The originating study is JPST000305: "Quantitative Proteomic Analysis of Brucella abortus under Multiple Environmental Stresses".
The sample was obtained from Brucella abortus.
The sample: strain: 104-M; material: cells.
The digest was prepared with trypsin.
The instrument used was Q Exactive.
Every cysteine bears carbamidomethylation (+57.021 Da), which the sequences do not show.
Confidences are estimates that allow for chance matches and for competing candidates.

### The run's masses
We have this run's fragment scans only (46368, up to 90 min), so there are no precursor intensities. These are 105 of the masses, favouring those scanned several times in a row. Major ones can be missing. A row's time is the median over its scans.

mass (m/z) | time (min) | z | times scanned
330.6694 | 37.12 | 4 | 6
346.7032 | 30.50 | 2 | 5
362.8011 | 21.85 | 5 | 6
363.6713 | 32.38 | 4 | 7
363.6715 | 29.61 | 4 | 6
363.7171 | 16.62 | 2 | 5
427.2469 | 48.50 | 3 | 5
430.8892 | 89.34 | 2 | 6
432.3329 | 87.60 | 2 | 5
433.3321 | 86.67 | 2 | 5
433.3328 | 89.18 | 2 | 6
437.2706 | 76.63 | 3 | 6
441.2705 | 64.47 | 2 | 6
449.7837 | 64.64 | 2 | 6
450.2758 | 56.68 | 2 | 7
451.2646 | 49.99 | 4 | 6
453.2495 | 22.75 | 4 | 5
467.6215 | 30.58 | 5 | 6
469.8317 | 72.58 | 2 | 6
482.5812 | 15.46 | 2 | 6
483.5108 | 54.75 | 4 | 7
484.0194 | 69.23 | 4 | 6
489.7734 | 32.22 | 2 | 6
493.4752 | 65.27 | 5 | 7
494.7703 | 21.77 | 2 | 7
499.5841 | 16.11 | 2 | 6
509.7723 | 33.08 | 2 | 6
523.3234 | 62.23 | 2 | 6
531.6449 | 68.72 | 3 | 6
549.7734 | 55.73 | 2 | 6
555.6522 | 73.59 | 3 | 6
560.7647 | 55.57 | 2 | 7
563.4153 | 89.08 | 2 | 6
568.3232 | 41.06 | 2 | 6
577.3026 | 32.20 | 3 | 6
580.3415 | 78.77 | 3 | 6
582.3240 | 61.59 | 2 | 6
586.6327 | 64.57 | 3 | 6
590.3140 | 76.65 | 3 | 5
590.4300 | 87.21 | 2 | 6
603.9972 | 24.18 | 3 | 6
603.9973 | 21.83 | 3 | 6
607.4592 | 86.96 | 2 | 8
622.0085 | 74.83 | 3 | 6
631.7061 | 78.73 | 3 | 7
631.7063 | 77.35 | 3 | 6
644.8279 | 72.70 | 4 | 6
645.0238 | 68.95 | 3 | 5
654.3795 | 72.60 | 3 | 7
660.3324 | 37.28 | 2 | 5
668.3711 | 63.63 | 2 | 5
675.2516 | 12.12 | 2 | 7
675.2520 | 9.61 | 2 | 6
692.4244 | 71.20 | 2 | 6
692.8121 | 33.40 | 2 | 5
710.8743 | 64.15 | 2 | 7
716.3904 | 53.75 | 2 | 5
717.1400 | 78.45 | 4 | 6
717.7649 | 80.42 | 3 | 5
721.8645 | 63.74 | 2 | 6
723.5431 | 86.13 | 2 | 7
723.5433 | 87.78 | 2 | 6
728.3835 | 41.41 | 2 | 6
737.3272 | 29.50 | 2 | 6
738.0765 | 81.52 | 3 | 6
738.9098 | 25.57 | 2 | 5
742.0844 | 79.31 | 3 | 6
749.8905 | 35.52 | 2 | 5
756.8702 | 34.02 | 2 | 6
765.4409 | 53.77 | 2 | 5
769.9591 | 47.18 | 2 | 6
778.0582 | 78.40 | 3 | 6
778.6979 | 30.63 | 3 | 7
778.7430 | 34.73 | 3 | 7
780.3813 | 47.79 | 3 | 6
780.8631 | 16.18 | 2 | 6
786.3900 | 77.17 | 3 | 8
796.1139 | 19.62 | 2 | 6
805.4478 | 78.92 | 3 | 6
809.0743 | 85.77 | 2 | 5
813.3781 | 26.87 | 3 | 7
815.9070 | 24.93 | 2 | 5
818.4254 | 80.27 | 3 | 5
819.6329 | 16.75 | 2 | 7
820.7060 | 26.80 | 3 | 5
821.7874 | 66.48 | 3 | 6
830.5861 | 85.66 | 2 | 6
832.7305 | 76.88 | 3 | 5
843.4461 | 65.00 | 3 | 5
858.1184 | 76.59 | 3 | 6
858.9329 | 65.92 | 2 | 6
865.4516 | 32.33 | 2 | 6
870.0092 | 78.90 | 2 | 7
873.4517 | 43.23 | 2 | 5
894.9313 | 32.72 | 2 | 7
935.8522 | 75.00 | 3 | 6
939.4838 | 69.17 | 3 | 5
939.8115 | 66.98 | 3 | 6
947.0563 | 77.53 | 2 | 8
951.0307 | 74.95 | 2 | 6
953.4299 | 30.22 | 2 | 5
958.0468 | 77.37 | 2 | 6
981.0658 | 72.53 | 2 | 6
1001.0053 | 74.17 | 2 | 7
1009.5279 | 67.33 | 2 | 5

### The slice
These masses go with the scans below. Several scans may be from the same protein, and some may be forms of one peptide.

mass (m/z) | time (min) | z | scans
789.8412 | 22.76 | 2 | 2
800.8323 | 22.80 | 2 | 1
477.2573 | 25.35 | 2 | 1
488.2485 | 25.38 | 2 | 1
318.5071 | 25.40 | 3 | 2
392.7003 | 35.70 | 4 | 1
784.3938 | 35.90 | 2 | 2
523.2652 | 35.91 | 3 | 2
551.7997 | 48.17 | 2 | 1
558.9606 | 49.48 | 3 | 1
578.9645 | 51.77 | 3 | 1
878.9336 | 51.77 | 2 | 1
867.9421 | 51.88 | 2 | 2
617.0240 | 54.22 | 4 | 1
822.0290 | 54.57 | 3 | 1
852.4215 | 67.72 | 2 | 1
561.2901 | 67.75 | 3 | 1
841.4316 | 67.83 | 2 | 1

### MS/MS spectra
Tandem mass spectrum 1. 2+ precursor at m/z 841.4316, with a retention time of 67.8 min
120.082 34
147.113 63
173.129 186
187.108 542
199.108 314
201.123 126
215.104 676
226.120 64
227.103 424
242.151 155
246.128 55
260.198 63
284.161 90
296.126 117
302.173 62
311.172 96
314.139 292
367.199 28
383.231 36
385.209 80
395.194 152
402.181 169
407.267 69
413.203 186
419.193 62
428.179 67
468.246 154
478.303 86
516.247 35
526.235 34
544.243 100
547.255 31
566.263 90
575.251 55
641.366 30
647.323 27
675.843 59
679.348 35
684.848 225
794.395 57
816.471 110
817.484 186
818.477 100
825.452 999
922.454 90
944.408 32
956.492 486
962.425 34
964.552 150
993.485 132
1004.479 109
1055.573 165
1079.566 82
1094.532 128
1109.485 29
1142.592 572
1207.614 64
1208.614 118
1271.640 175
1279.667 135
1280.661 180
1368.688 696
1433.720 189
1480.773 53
Plausible peptides:
#1 DVVPESVMPSYAFLK, 0.99
Source protein: CcoO, cytochrome c oxidase, cbb3-type, subunit II (ccoO, Q57EZ8)
Fragment assignments:
- immonium F, 120.082
- y1, 147.113
- a2, 187.108
- int PE-CO, 199.108
- b2, 215.104
- int PE, 227.103
- y2, 260.198
- y3, 407.267
- int VPES, 413.203
- int PSYA, 419.193
- y4, 478.303
- int PESVM, 544.243
- int PSYAF, 566.263
- y5, 641.366
- y12-H2O²⁺, 675.843
- int PSYAFL, 679.348
- y12²⁺, 684.848
- y7, 825.452
- y8, 956.492
- y10, 1142.592
- y11, 1271.640
- y12, 1368.688
Probable co-eluting peptide: LQCLPQSDFPELTAGAFTHSFR (3+), giving b2 242.151, b3 402.181, y5 647.323, y6 794.395, y8 922.454, y13 1433.720

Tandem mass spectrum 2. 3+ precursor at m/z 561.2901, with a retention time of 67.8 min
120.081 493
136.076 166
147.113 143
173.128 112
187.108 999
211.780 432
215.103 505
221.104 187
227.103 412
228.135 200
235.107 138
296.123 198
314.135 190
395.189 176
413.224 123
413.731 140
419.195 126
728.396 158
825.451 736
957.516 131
Same neutral mass as scan 1, in a different charge state and at about the same time. Shared peaks include that scan's b2, y1 and y7.
Plausible peptides:
#1 DVVPESVMPSYAFLK, 0.90
Source protein: CcoO, cytochrome c oxidase, cbb3-type, subunit II (ccoO, Q57EZ8)
Fragment assignments:
- immonium F, 120.081
- immonium Y, 136.076
- y1, 147.113
- a2, 187.108
- b2, 215.103
- int PE, 227.103
- int YA, 235.107
- int PES-H2O, 296.123
- int PES, 314.135
- y7²⁺, 413.224
- int PSYA, 419.195
- y6, 728.396
- y7, 825.451

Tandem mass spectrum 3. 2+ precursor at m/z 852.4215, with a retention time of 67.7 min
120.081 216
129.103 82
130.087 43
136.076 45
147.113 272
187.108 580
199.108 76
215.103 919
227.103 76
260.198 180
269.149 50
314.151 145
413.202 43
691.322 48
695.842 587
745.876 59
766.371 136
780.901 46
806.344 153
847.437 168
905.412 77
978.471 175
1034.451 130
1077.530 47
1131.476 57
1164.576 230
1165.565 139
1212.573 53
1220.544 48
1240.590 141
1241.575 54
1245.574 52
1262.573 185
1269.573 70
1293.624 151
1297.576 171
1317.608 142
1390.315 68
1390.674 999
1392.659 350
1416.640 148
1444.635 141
Plausible peptides: no reliable match

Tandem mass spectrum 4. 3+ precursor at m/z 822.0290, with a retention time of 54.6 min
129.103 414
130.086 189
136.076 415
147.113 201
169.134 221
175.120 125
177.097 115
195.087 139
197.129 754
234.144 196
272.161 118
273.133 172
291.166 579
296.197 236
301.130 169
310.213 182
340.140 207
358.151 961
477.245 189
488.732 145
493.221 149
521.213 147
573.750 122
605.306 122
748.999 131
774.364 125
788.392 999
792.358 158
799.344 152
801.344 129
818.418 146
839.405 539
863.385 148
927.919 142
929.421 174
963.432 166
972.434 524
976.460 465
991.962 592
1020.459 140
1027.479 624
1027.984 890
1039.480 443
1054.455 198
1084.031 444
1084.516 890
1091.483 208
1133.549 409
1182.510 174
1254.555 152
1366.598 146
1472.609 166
Plausible peptides:
#1 YGHYSLAAESMYDHSFQWGSK, 0.99
Source protein: CcoO, cytochrome c oxidase, cbb3-type, subunit II (ccoO, Q57EZ8)
Fragment assignments:
- y1-H2O, 129.103
- y1-NH3, 130.086
- immonium Y, 136.076
- y1, 147.113
- y2, 234.144
- int SLA, 272.161
- y3, 291.166
- b3-H2O, 340.140
- b3, 358.151
- y4, 477.245
- y8²⁺, 488.732
- a4, 493.221
- b4, 521.213
- y5, 605.306
- b7-H2O, 774.364
- b7, 792.358
- y13²⁺, 801.344
- y7, 839.405
- y17-H2O²⁺, 963.432
- y17²⁺, 972.434
- y8, 976.460
- y9, 1091.483
- y10, 1254.555
- y12, 1472.609

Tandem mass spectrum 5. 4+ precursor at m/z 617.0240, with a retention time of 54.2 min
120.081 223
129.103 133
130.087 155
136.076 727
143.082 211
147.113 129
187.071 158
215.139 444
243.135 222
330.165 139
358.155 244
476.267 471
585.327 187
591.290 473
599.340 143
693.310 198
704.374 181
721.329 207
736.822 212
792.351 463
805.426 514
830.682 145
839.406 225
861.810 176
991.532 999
Plausible peptides:
#1 YGHYSLAAESMYDHSFQWGSK at M+1, 0.90
Source protein: CcoO, cytochrome c oxidase, cbb3-type, subunit II (ccoO, Q57EZ8)
Fragment assignments:
- immonium F, 120.081
- y1-H2O, 129.103
- y1-NH3, 130.087
- immonium Y, 136.076
- y1, 147.113
- b3, 358.155
- y11²⁺, 693.310
- b6, 721.329
- y12²⁺, 736.822
- y7, 839.406

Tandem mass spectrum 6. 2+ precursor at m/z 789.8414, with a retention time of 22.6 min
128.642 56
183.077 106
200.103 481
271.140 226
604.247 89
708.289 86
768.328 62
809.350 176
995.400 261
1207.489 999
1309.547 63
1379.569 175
Plausible peptides:
#1 AQATPDADTSGMEER, 0.90
Source protein: CcoO, cytochrome c oxidase, cbb3-type, subunit II (ccoO, Q57EZ8)
Fragment assignments:
- b2-NH3, 183.077
- b2, 200.103
- b3, 271.140
- y11²⁺, 604.247
- y6, 708.289
- y7, 809.350
- y9, 995.400
- y11, 1207.489
- y13, 1379.569

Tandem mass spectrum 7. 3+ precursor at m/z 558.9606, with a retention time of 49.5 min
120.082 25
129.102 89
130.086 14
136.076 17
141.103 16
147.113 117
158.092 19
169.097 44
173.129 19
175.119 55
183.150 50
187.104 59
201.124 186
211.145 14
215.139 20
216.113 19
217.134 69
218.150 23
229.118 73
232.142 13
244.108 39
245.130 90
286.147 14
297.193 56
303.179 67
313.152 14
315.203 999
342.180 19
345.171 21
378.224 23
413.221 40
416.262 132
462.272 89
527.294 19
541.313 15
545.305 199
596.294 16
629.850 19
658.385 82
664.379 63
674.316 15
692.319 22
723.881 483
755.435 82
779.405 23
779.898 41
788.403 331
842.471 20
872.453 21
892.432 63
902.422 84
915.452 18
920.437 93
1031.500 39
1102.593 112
Plausible peptides:
#1 VEGMRPYSPLELAGR, 0.99
Source protein: CcoO, cytochrome c oxidase, cbb3-type, subunit II (ccoO, Q57EZ8)
Fragment assignments:
- immonium Y, 136.076
- y1-NH3, 158.092
- y1, 175.119
- int PL-CO, 183.150
- a2, 201.124
- int PL, 211.145
- b2, 229.118
- y2, 232.142
- y3-NH3, 286.147
- y3, 303.179
- int GMR, 345.171
- y7²⁺, 378.224
- y4, 416.262
- y5-H2O, 527.294
- y5, 545.305
- y11²⁺, 629.850
- y6, 658.385
- y13²⁺, 723.881
- y7, 755.435
- y14-H2O²⁺, 779.405
- y14-NH3²⁺, 779.898
- y14²⁺, 788.403
- y8, 842.471
- a8, 892.432
- b8-H2O, 902.422
- b8, 920.437
- y10, 1102.593

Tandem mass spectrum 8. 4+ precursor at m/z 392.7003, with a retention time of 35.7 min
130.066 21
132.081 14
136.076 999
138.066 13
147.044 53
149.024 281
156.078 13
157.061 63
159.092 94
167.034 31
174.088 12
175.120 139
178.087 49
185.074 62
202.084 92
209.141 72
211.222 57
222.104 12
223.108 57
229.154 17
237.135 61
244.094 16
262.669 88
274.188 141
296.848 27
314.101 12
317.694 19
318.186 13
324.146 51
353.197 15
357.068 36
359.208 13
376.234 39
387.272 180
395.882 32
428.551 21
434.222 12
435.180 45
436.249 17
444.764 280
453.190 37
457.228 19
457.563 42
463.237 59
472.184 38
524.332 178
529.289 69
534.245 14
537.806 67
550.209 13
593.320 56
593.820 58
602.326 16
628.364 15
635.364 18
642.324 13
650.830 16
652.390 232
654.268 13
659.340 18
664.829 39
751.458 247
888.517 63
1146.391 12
Plausible peptides:
#1 YSNEWHVQHLVR, 0.99
Source protein: CcoO, cytochrome c oxidase, cbb3-type, subunit II (ccoO, Q57EZ8)
Fragment assignments:
- immonium Y, 136.076
- immonium W, 159.092
- int SN-CO, 174.088
- y1, 175.120
- int SN, 202.084
- int HV-CO, 209.141
- a2, 223.108
- int HV, 237.135
- int NE, 244.094
- y4²⁺, 262.669
- y2, 274.188
- y7³⁺, 296.848
- y5-NH3²⁺, 318.186
- int WH, 324.146
- y6²⁺, 376.234
- y3, 387.272
- int EWH-H2O, 435.180
- y7-NH3²⁺, 436.249
- y7²⁺, 444.764
- int EWH, 453.190
- y4, 524.332
- y8-NH3²⁺, 529.289
- y8²⁺, 537.806
- y9-H2O²⁺, 593.320
- y9-H2O²⁺ M+1, 593.820
- y9²⁺, 602.326
- y5-NH3, 635.364
- y10-NH3²⁺, 650.830
- y5, 652.390
- y10²⁺, 659.340
- y6, 751.458
- y7, 888.517

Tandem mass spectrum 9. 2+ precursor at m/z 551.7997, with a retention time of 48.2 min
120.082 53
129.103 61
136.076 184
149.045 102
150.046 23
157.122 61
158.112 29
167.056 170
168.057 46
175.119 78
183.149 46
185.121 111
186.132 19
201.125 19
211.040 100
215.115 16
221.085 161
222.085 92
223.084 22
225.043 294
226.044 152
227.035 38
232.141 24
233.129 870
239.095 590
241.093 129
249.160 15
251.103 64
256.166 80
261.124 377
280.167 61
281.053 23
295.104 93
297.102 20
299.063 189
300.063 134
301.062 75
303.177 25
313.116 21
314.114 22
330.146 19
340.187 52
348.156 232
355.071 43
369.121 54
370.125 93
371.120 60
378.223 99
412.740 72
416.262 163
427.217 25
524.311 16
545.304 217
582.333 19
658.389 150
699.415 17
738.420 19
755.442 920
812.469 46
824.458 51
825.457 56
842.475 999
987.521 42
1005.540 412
Compared with scan 7, this peptide measures about 572.28 Da lighter. The peaks in common include that scan's y2, y3, y4, y5, y6, y7, y7²⁺ and y8. Shifted by that mass: that scan's b8 to 348.156 (b3 here).
Plausible peptides:
#1 PYSPLELAGR, 0.99
Source protein: CcoO, cytochrome c oxidase, cbb3-type, subunit II (ccoO, Q57EZ8)
Fragment assignments:
- immonium Y, 136.076
- y1, 175.119
- y2-NH3, 215.115
- y2, 232.141
- a2, 233.129
- int YS, 251.103
- b2, 261.124
- y3, 303.177
- b3-H2O, 330.146
- int PLE, 340.187
- b3, 348.156
- y7²⁺, 378.223
- y8-H2O²⁺, 412.740
- y4, 416.262
- int SPLE, 427.217
- int PLELA, 524.311
- y5, 545.304
- y6, 658.389
- y7-NH3, 738.420
- y7, 755.442
- y8-H2O, 824.458
- y8, 842.475
- y9-H2O, 987.521
- y9, 1005.540

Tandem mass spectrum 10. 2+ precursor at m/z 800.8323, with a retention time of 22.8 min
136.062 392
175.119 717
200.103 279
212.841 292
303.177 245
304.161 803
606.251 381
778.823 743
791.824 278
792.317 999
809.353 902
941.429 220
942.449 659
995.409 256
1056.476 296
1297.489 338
Plausible peptides:
#1 AQATPDADTSGMEER plus a sodium ion in place of a proton (+21.982 Da), site not determined, 0.40
#2 something unlisted, 0.60
Source protein: CcoO, cytochrome c oxidase, cbb3-type, subunit II (ccoO, Q57EZ8), if the peptide is right
Fragment assignments:
- y1, 175.119
- b2, 200.103
- y2, 304.161
- b6, 606.251
- p-H2O²⁺, 791.824
- b8, 792.317
- y7, 809.353
- y9, 995.409
- b13, 1297.489

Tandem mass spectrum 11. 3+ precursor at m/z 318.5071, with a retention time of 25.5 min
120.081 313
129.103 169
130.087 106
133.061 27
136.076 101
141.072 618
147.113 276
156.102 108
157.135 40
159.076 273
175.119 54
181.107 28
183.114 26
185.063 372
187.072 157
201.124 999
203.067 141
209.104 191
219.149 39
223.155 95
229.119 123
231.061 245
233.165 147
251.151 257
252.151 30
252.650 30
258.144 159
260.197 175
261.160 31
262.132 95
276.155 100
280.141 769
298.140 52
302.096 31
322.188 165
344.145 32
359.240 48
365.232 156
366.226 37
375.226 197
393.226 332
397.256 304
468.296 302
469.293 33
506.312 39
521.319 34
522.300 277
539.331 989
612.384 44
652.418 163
Plausible peptides:
#1 ADDIAAHLK, 0.99
Source protein: CcoO, cytochrome c oxidase, cbb3-type, subunit II (ccoO, Q57EZ8)
Fragment assignments:
- y1-H2O, 129.103
- y1-NH3, 130.087
- y1, 147.113
- a2, 159.076
- b2, 187.072
- y2, 260.197
- int AAH, 280.141
- b3, 302.096
- int AHL, 322.188
- int DDI, 344.145
- y7-H2O²⁺, 375.226
- int IAAH, 393.226
- y3, 397.256
- y4, 468.296
- y5-NH3, 522.300
- y5, 539.331
- y6, 652.418

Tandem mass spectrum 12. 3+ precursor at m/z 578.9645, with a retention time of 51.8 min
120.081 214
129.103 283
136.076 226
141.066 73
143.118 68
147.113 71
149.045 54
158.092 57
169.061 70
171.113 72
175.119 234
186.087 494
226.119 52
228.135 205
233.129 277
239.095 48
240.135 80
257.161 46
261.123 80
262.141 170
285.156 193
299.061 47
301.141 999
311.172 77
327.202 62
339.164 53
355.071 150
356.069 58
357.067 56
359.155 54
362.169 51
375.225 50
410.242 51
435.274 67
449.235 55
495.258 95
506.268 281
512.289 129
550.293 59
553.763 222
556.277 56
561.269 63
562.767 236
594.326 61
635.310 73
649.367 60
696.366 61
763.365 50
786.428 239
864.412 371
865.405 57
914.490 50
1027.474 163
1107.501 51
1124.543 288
Plausible peptides:
#1 ANVAVGVPYTQEMIDK, 0.99
Source protein: CcoO, cytochrome c oxidase, cbb3-type, subunit II (ccoO, Q57EZ8)
Fragment assignments:
- y1-H2O, 129.103
- immonium Y, 136.076
- int VA-CO, 143.118
- y1, 147.113
- a2, 158.092
- b2-NH3, 169.061
- int VA, 171.113
- b2, 186.087
- int AVG, 228.135
- int PY-CO, 233.129
- a3, 257.161
- int PY, 261.123
- y2, 262.141
- b3, 285.156
- int VAVG, 327.202
- b4-NH3, 339.164
- int TQE, 359.155
- int PYT, 362.169
- y3, 375.225
- b6-NH3, 495.258
- y4, 506.268
- b6, 512.289
- y9-H2O²⁺, 553.763
- y9²⁺, 562.767
- b7-NH3, 594.326
- y5, 635.310
- y6, 763.365
- y7, 864.412
- y8, 1027.474
- y9-NH3, 1107.501
- y9, 1124.543

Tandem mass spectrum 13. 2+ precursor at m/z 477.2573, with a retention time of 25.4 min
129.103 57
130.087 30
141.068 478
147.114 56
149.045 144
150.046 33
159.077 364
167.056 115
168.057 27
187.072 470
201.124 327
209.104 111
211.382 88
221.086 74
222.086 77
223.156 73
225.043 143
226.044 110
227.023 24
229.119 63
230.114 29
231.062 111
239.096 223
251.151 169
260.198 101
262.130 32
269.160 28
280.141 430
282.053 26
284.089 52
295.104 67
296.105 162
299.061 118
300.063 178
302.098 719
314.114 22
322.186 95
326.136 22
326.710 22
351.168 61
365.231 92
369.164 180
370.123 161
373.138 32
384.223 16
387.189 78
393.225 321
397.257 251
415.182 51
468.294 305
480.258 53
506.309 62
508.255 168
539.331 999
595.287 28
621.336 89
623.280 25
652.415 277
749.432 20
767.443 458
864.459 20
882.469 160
The same neutral mass as scan 11, in a different charge state and at about the same time. Recurring here: scan 11's b2, b3, y1, y2, y3, y4, y5 and y6.
Plausible peptides:
#1 ADDIAAHLK, 0.99
Source protein: CcoO, cytochrome c oxidase, cbb3-type, subunit II (ccoO, Q57EZ8)
Fragment assignments:
- y1-H2O, 129.103
- y1-NH3, 130.087
- y1, 147.114
- a2, 159.077
- b2, 187.072
- int DI-CO, 201.124
- int AH, 209.104
- int HL-CO, 223.156
- int DI, 229.119
- int DD, 231.062
- int HL, 251.151
- y2, 260.198
- int AAH, 280.141
- b3-H2O, 284.089
- b3, 302.098
- int AHL, 322.186
- y6²⁺, 326.710
- y7²⁺, 384.223
- a4, 387.189
- int IAAH, 393.225
- y3, 397.257
- b4, 415.182
- y4, 468.294
- y5, 539.331
- y6, 652.415
- y7-H2O, 749.432
- y7, 767.443
- y8-H2O, 864.459
- y8, 882.469

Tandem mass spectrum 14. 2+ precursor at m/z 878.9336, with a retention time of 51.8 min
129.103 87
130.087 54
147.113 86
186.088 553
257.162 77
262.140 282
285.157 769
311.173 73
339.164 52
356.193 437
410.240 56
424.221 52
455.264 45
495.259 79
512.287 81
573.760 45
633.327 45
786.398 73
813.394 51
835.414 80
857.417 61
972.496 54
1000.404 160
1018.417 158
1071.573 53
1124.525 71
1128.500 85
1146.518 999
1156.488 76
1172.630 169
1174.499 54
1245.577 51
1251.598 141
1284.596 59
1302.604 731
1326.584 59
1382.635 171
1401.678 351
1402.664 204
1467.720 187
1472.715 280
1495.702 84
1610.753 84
Compared with scan 12, the neutral mass is about 21.98 Da heavier. The peaks in common include scan 12's b2, b3, b6, y1 and y2. Moved by the same mass, divided by the ion's charge: that scan's y9 to 1146.518, y9²⁺ to 573.760.
Plausible peptides:
#1 ANVAVGVPYTQEMIDK with a sodium ion in place of a proton (+21.982 Da) (unlocalised), 0.90
Source protein: CcoO, cytochrome c oxidase, cbb3-type, subunit II (ccoO, Q57EZ8)
Fragment assignments:
- y1-H2O, 129.103
- y1-NH3, 130.087
- y1, 147.113
- b2, 186.088
- a3, 257.162
- y2, 262.140
- b3, 285.157
- b4-NH3, 339.164
- b4, 356.193
- b5, 455.264
- b6-NH3, 495.259
- b6, 512.287
- y9²⁺, 573.760
- y14²⁺, 786.398
- y9-H2O, 1128.500
- y9, 1146.518
- y10, 1245.577
- b12, 1251.598
- y11-H2O, 1284.596
- y11, 1302.604
- b13, 1382.635
- y12, 1401.678
- y13, 1472.715
- b14, 1495.702
- b15, 1610.753

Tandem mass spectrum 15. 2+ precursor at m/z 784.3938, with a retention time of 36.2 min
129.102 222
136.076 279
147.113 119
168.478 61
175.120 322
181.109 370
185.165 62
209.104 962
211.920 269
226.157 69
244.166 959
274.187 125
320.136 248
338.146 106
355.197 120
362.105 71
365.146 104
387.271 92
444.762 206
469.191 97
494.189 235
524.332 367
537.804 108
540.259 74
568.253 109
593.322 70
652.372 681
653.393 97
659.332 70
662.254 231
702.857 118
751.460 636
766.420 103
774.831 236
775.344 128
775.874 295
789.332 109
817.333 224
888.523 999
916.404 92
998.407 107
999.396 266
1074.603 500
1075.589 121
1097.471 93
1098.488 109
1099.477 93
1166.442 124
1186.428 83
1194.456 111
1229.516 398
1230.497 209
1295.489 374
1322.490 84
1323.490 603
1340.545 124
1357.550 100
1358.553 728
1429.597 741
The same neutral mass as scan 8, at another charge and at about the same time. Shared peaks include scan 8's y2, y3, y4, y6, y7, y7²⁺, y8²⁺ and y10²⁺.
Plausible peptides:
#1 YSNEWHVQHLVR, 0.99
Source protein: CcoO, cytochrome c oxidase, cbb3-type, subunit II (ccoO, Q57EZ8)
Fragment assignments:
- immonium Y, 136.076
- y1, 175.120
- y2, 274.187
- b3, 365.146
- y3, 387.271
- y7²⁺, 444.762
- b4, 494.189
- y4, 524.332
- y8²⁺, 537.804
- y9-H2O²⁺, 593.322
- y10²⁺, 659.332
- b5-H2O, 662.254
- y11²⁺, 702.857
- y6, 751.460
- p-NH3²⁺, 775.874
- a6, 789.332
- b6, 817.333
- y7, 888.523
- b7, 916.404
- y8, 1074.603

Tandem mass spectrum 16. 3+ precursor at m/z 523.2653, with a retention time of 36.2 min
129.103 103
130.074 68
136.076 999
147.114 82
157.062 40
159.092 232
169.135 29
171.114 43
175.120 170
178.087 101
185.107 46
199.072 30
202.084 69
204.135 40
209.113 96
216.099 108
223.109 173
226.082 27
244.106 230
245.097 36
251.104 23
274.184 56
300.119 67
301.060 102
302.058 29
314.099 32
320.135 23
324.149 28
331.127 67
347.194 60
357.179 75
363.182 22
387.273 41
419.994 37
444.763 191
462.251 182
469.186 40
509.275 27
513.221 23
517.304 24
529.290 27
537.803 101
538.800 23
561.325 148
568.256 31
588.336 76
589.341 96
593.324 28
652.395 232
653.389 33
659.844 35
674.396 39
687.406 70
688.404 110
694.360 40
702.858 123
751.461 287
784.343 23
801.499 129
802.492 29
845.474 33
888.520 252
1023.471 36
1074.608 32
Same neutral mass as scan 15, at another charge and at about the same time. Recurring here: scan 15's y1, y3, y6, y7, y7²⁺, y8, y8²⁺ and y11²⁺.
Plausible peptides:
#1 YSNEWHVQHLVR, 0.99
Source protein: CcoO, cytochrome c oxidase, cbb3-type, subunit II (ccoO, Q57EZ8)
Fragment assignments:
- immonium Y, 136.076
- immonium W, 159.092
- y1, 175.120
- int SN, 202.084
- a2, 223.109
- b2, 251.104
- int WH, 324.149
- int SNE, 331.127
- y3, 387.273
- y7²⁺, 444.763
- y8-NH3²⁺, 529.290
- y8²⁺, 537.803
- y9-H2O²⁺, 593.324
- y5, 652.395
- y11²⁺, 702.858
- y6, 751.461
- y7, 888.520
- y8, 1074.608

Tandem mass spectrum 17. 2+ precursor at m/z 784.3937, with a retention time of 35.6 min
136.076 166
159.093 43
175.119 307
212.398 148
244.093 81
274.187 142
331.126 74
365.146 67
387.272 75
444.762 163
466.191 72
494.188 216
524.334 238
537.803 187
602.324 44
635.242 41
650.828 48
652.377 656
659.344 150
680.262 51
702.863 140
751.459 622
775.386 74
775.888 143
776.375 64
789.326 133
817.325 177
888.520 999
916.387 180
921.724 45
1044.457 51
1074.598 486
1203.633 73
The same precursor as scan 15. The peaks in common include scan 15's y4, y6, y7, y7²⁺, y8, y8²⁺, y10²⁺ and y11²⁺.
Plausible peptides:
#1 YSNEWHVQHLVR, 0.99
Source protein: CcoO, cytochrome c oxidase, cbb3-type, subunit II (ccoO, Q57EZ8)
Fragment assignments:
- immonium Y, 136.076
- immonium W, 159.093
- y1, 175.119
- int NE, 244.093
- y2, 274.187
- int SNE, 331.126
- b3, 365.146
- y3, 387.272
- y7²⁺, 444.762
- a4, 466.191
- b4, 494.188
- y4, 524.334
- y8²⁺, 537.803
- y9²⁺, 602.324
- y10-NH3²⁺, 650.828
- y10²⁺, 659.344
- b5, 680.262
- y11²⁺, 702.863
- y6, 751.459
- p-H2O²⁺, 775.386
- p-NH3²⁺, 775.888
- b6, 817.325
- y7, 888.520
- b7, 916.387
- b8, 1044.457
- y8, 1074.598
- y9, 1203.633

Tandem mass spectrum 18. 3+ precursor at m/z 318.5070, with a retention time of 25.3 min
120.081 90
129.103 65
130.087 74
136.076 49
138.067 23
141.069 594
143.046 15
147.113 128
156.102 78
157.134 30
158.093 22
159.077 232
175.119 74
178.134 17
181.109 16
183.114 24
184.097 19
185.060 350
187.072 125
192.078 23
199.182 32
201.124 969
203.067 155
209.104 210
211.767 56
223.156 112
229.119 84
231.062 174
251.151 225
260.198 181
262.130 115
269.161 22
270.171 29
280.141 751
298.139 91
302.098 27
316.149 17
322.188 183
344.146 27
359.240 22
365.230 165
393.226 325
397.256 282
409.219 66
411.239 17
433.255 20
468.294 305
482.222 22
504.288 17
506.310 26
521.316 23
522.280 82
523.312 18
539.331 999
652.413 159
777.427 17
The same precursor as scan 11 and at about the same time. Shared peaks include scan 11's b2, b3, y1, y2, y3, y4, y5 and y6.
Plausible peptides:
#1 ADDIAAHLK, 0.99
Source protein: CcoO, cytochrome c oxidase, cbb3-type, subunit II (ccoO, Q57EZ8)
Fragment assignments:
- y1-H2O, 129.103
- y1-NH3, 130.087
- y1, 147.113
- a2, 159.077
- b2, 187.072
- y2, 260.198
- y5²⁺, 270.171
- int AAH, 280.141
- b3, 302.098
- int AHL, 322.188
- int DDI, 344.146
- int IAAH, 393.226
- y3, 397.256
- y4, 468.294
- y5, 539.331
- y6, 652.413

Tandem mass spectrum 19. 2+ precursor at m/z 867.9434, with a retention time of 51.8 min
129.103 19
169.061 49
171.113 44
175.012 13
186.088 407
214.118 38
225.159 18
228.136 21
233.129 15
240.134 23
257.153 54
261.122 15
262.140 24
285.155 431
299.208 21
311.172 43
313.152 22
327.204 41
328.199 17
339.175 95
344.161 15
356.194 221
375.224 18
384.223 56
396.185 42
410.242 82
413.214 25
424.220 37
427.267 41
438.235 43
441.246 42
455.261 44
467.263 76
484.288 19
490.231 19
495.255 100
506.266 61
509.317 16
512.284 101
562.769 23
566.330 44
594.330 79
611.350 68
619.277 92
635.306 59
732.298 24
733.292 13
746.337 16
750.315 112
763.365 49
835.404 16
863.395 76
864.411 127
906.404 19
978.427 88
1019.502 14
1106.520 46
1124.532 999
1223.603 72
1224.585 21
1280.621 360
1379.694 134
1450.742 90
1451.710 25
Same neutral mass as scan 12, at another charge and at about the same time. Shared peaks include that scan's y2, y3, y4, y5, y6, y7, y9 and y9²⁺.
Plausible peptides:
#1 ANVAVGVPYTQEMIDK, 0.99
Source protein: CcoO, cytochrome c oxidase, cbb3-type, subunit II (ccoO, Q57EZ8)
Fragment assignments:
- y1-H2O, 129.103
- b2-NH3, 169.061
- int VA, 171.113
- b2, 186.088
- int NV, 214.118
- int AVG, 228.136
- int PY-CO, 233.129
- int PY, 261.122
- y2, 262.140
- b3, 285.155
- int VAVG, 327.204
- a4, 328.199
- b4, 356.194
- y3, 375.224
- int NVAV, 384.223
- a5, 427.267
- b5-NH3, 438.235
- b5, 455.261
- a6, 484.288
- int PYTQ, 490.231
- b6-NH3, 495.255
- y4, 506.266
- b6, 512.284
- y9²⁺, 562.769
- b7-NH3, 594.330
- b7, 611.350
- int PYTQE, 619.277
- y5, 635.306
- y6-NH3, 746.337
- int PYTQEM, 750.315
- y6, 763.365
- y7, 864.411
- y9-H2O, 1106.520
- y9, 1124.532
- y10, 1223.603
- y11, 1280.621
- y12, 1379.694
- y13, 1450.742

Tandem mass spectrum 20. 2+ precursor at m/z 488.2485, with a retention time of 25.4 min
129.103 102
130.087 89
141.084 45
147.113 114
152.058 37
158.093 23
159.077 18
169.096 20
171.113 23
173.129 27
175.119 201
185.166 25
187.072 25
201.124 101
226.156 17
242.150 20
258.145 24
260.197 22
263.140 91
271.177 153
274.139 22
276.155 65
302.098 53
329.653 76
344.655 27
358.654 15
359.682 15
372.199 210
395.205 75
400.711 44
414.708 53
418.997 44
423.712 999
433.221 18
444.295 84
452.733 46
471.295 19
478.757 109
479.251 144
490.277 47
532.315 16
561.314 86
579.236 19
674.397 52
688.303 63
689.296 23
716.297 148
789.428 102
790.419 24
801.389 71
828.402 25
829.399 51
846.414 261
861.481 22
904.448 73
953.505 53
Plausible peptides: none found

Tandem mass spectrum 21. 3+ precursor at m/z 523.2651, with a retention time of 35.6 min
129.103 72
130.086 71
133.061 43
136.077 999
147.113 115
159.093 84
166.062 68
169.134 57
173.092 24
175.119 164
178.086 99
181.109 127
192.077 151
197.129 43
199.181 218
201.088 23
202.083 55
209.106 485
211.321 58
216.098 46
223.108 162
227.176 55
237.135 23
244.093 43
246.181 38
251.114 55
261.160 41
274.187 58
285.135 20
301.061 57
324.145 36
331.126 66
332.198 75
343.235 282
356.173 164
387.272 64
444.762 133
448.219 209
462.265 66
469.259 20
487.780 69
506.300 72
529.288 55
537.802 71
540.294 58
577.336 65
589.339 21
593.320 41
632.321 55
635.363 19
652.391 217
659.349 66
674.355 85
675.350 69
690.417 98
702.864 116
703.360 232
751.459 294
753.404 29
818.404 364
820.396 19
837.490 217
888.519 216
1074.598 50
The same neutral mass as scan 15, at another charge. Shared peaks include that scan's y2, y3, y6, y7, y7²⁺, y8, y8²⁺ and y11²⁺.
Plausible peptides:
#1 YSNEWHVQHLVR, 0.99
Source protein: CcoO, cytochrome c oxidase, cbb3-type, subunit II (ccoO, Q57EZ8)
Fragment assignments:
- immonium Y, 136.077
- immonium W, 159.093
- y1, 175.119
- a2, 223.108
- y2, 274.187
- int SNE, 331.126
- y3, 387.272
- y7²⁺, 444.762
- y8-NH3²⁺, 529.288
- y8²⁺, 537.802
- y9-H2O²⁺, 593.320
- y5-NH3, 635.363
- y5, 652.391
- y10²⁺, 659.349
- y11²⁺, 702.864
- y6, 751.459
- y7, 888.519
- y8, 1074.598

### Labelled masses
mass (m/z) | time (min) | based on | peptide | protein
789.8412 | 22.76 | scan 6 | AQATPDADTSGMEER | ccoO
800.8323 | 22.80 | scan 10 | AQATPDADTSGMEER with a sodium ion in place of a proton (+21.982 Da) (unlocalised) (only a guess) | ccoO, if the peptide is right
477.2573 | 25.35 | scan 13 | ADDIAAHLK | ccoO
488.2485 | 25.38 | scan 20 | unknown | -
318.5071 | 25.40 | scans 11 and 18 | ADDIAAHLK | ccoO
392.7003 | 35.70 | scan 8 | YSNEWHVQHLVR | ccoO
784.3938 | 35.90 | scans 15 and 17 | YSNEWHVQHLVR | ccoO
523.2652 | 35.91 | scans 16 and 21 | YSNEWHVQHLVR | ccoO
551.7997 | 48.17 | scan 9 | PYSPLELAGR | ccoO
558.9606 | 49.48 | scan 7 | VEGMRPYSPLELAGR | ccoO
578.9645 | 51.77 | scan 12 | ANVAVGVPYTQEMIDK | ccoO
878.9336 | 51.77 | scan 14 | ANVAVGVPYTQEMIDK plus a sodium ion in place of a proton (+21.982 Da), site not determined | ccoO
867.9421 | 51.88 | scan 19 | ANVAVGVPYTQEMIDK | ccoO
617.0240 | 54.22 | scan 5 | YGHYSLAAESMYDHSFQWGSK at M+1 | ccoO
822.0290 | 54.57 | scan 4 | YGHYSLAAESMYDHSFQWGSK | ccoO
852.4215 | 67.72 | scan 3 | unknown | -
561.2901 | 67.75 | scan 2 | DVVPESVMPSYAFLK | ccoO
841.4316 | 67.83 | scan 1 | DVVPESVMPSYAFLK | ccoO

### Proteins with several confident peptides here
- Scans 1, 2, 4, 5, 6, 7, 8, 9, 11, 12, 13, 14, 15, 16, 17, 18, 19 and 21: 8 peptides of CcoO, cytochrome c oxidase, cbb3-type, subunit II (ccoO, Q57EZ8). These scans cover residues 46-60, 86-106, 119-130, 133-147, 153-177 and 184-198 of its 243 residues. Scan 10 may belong here too.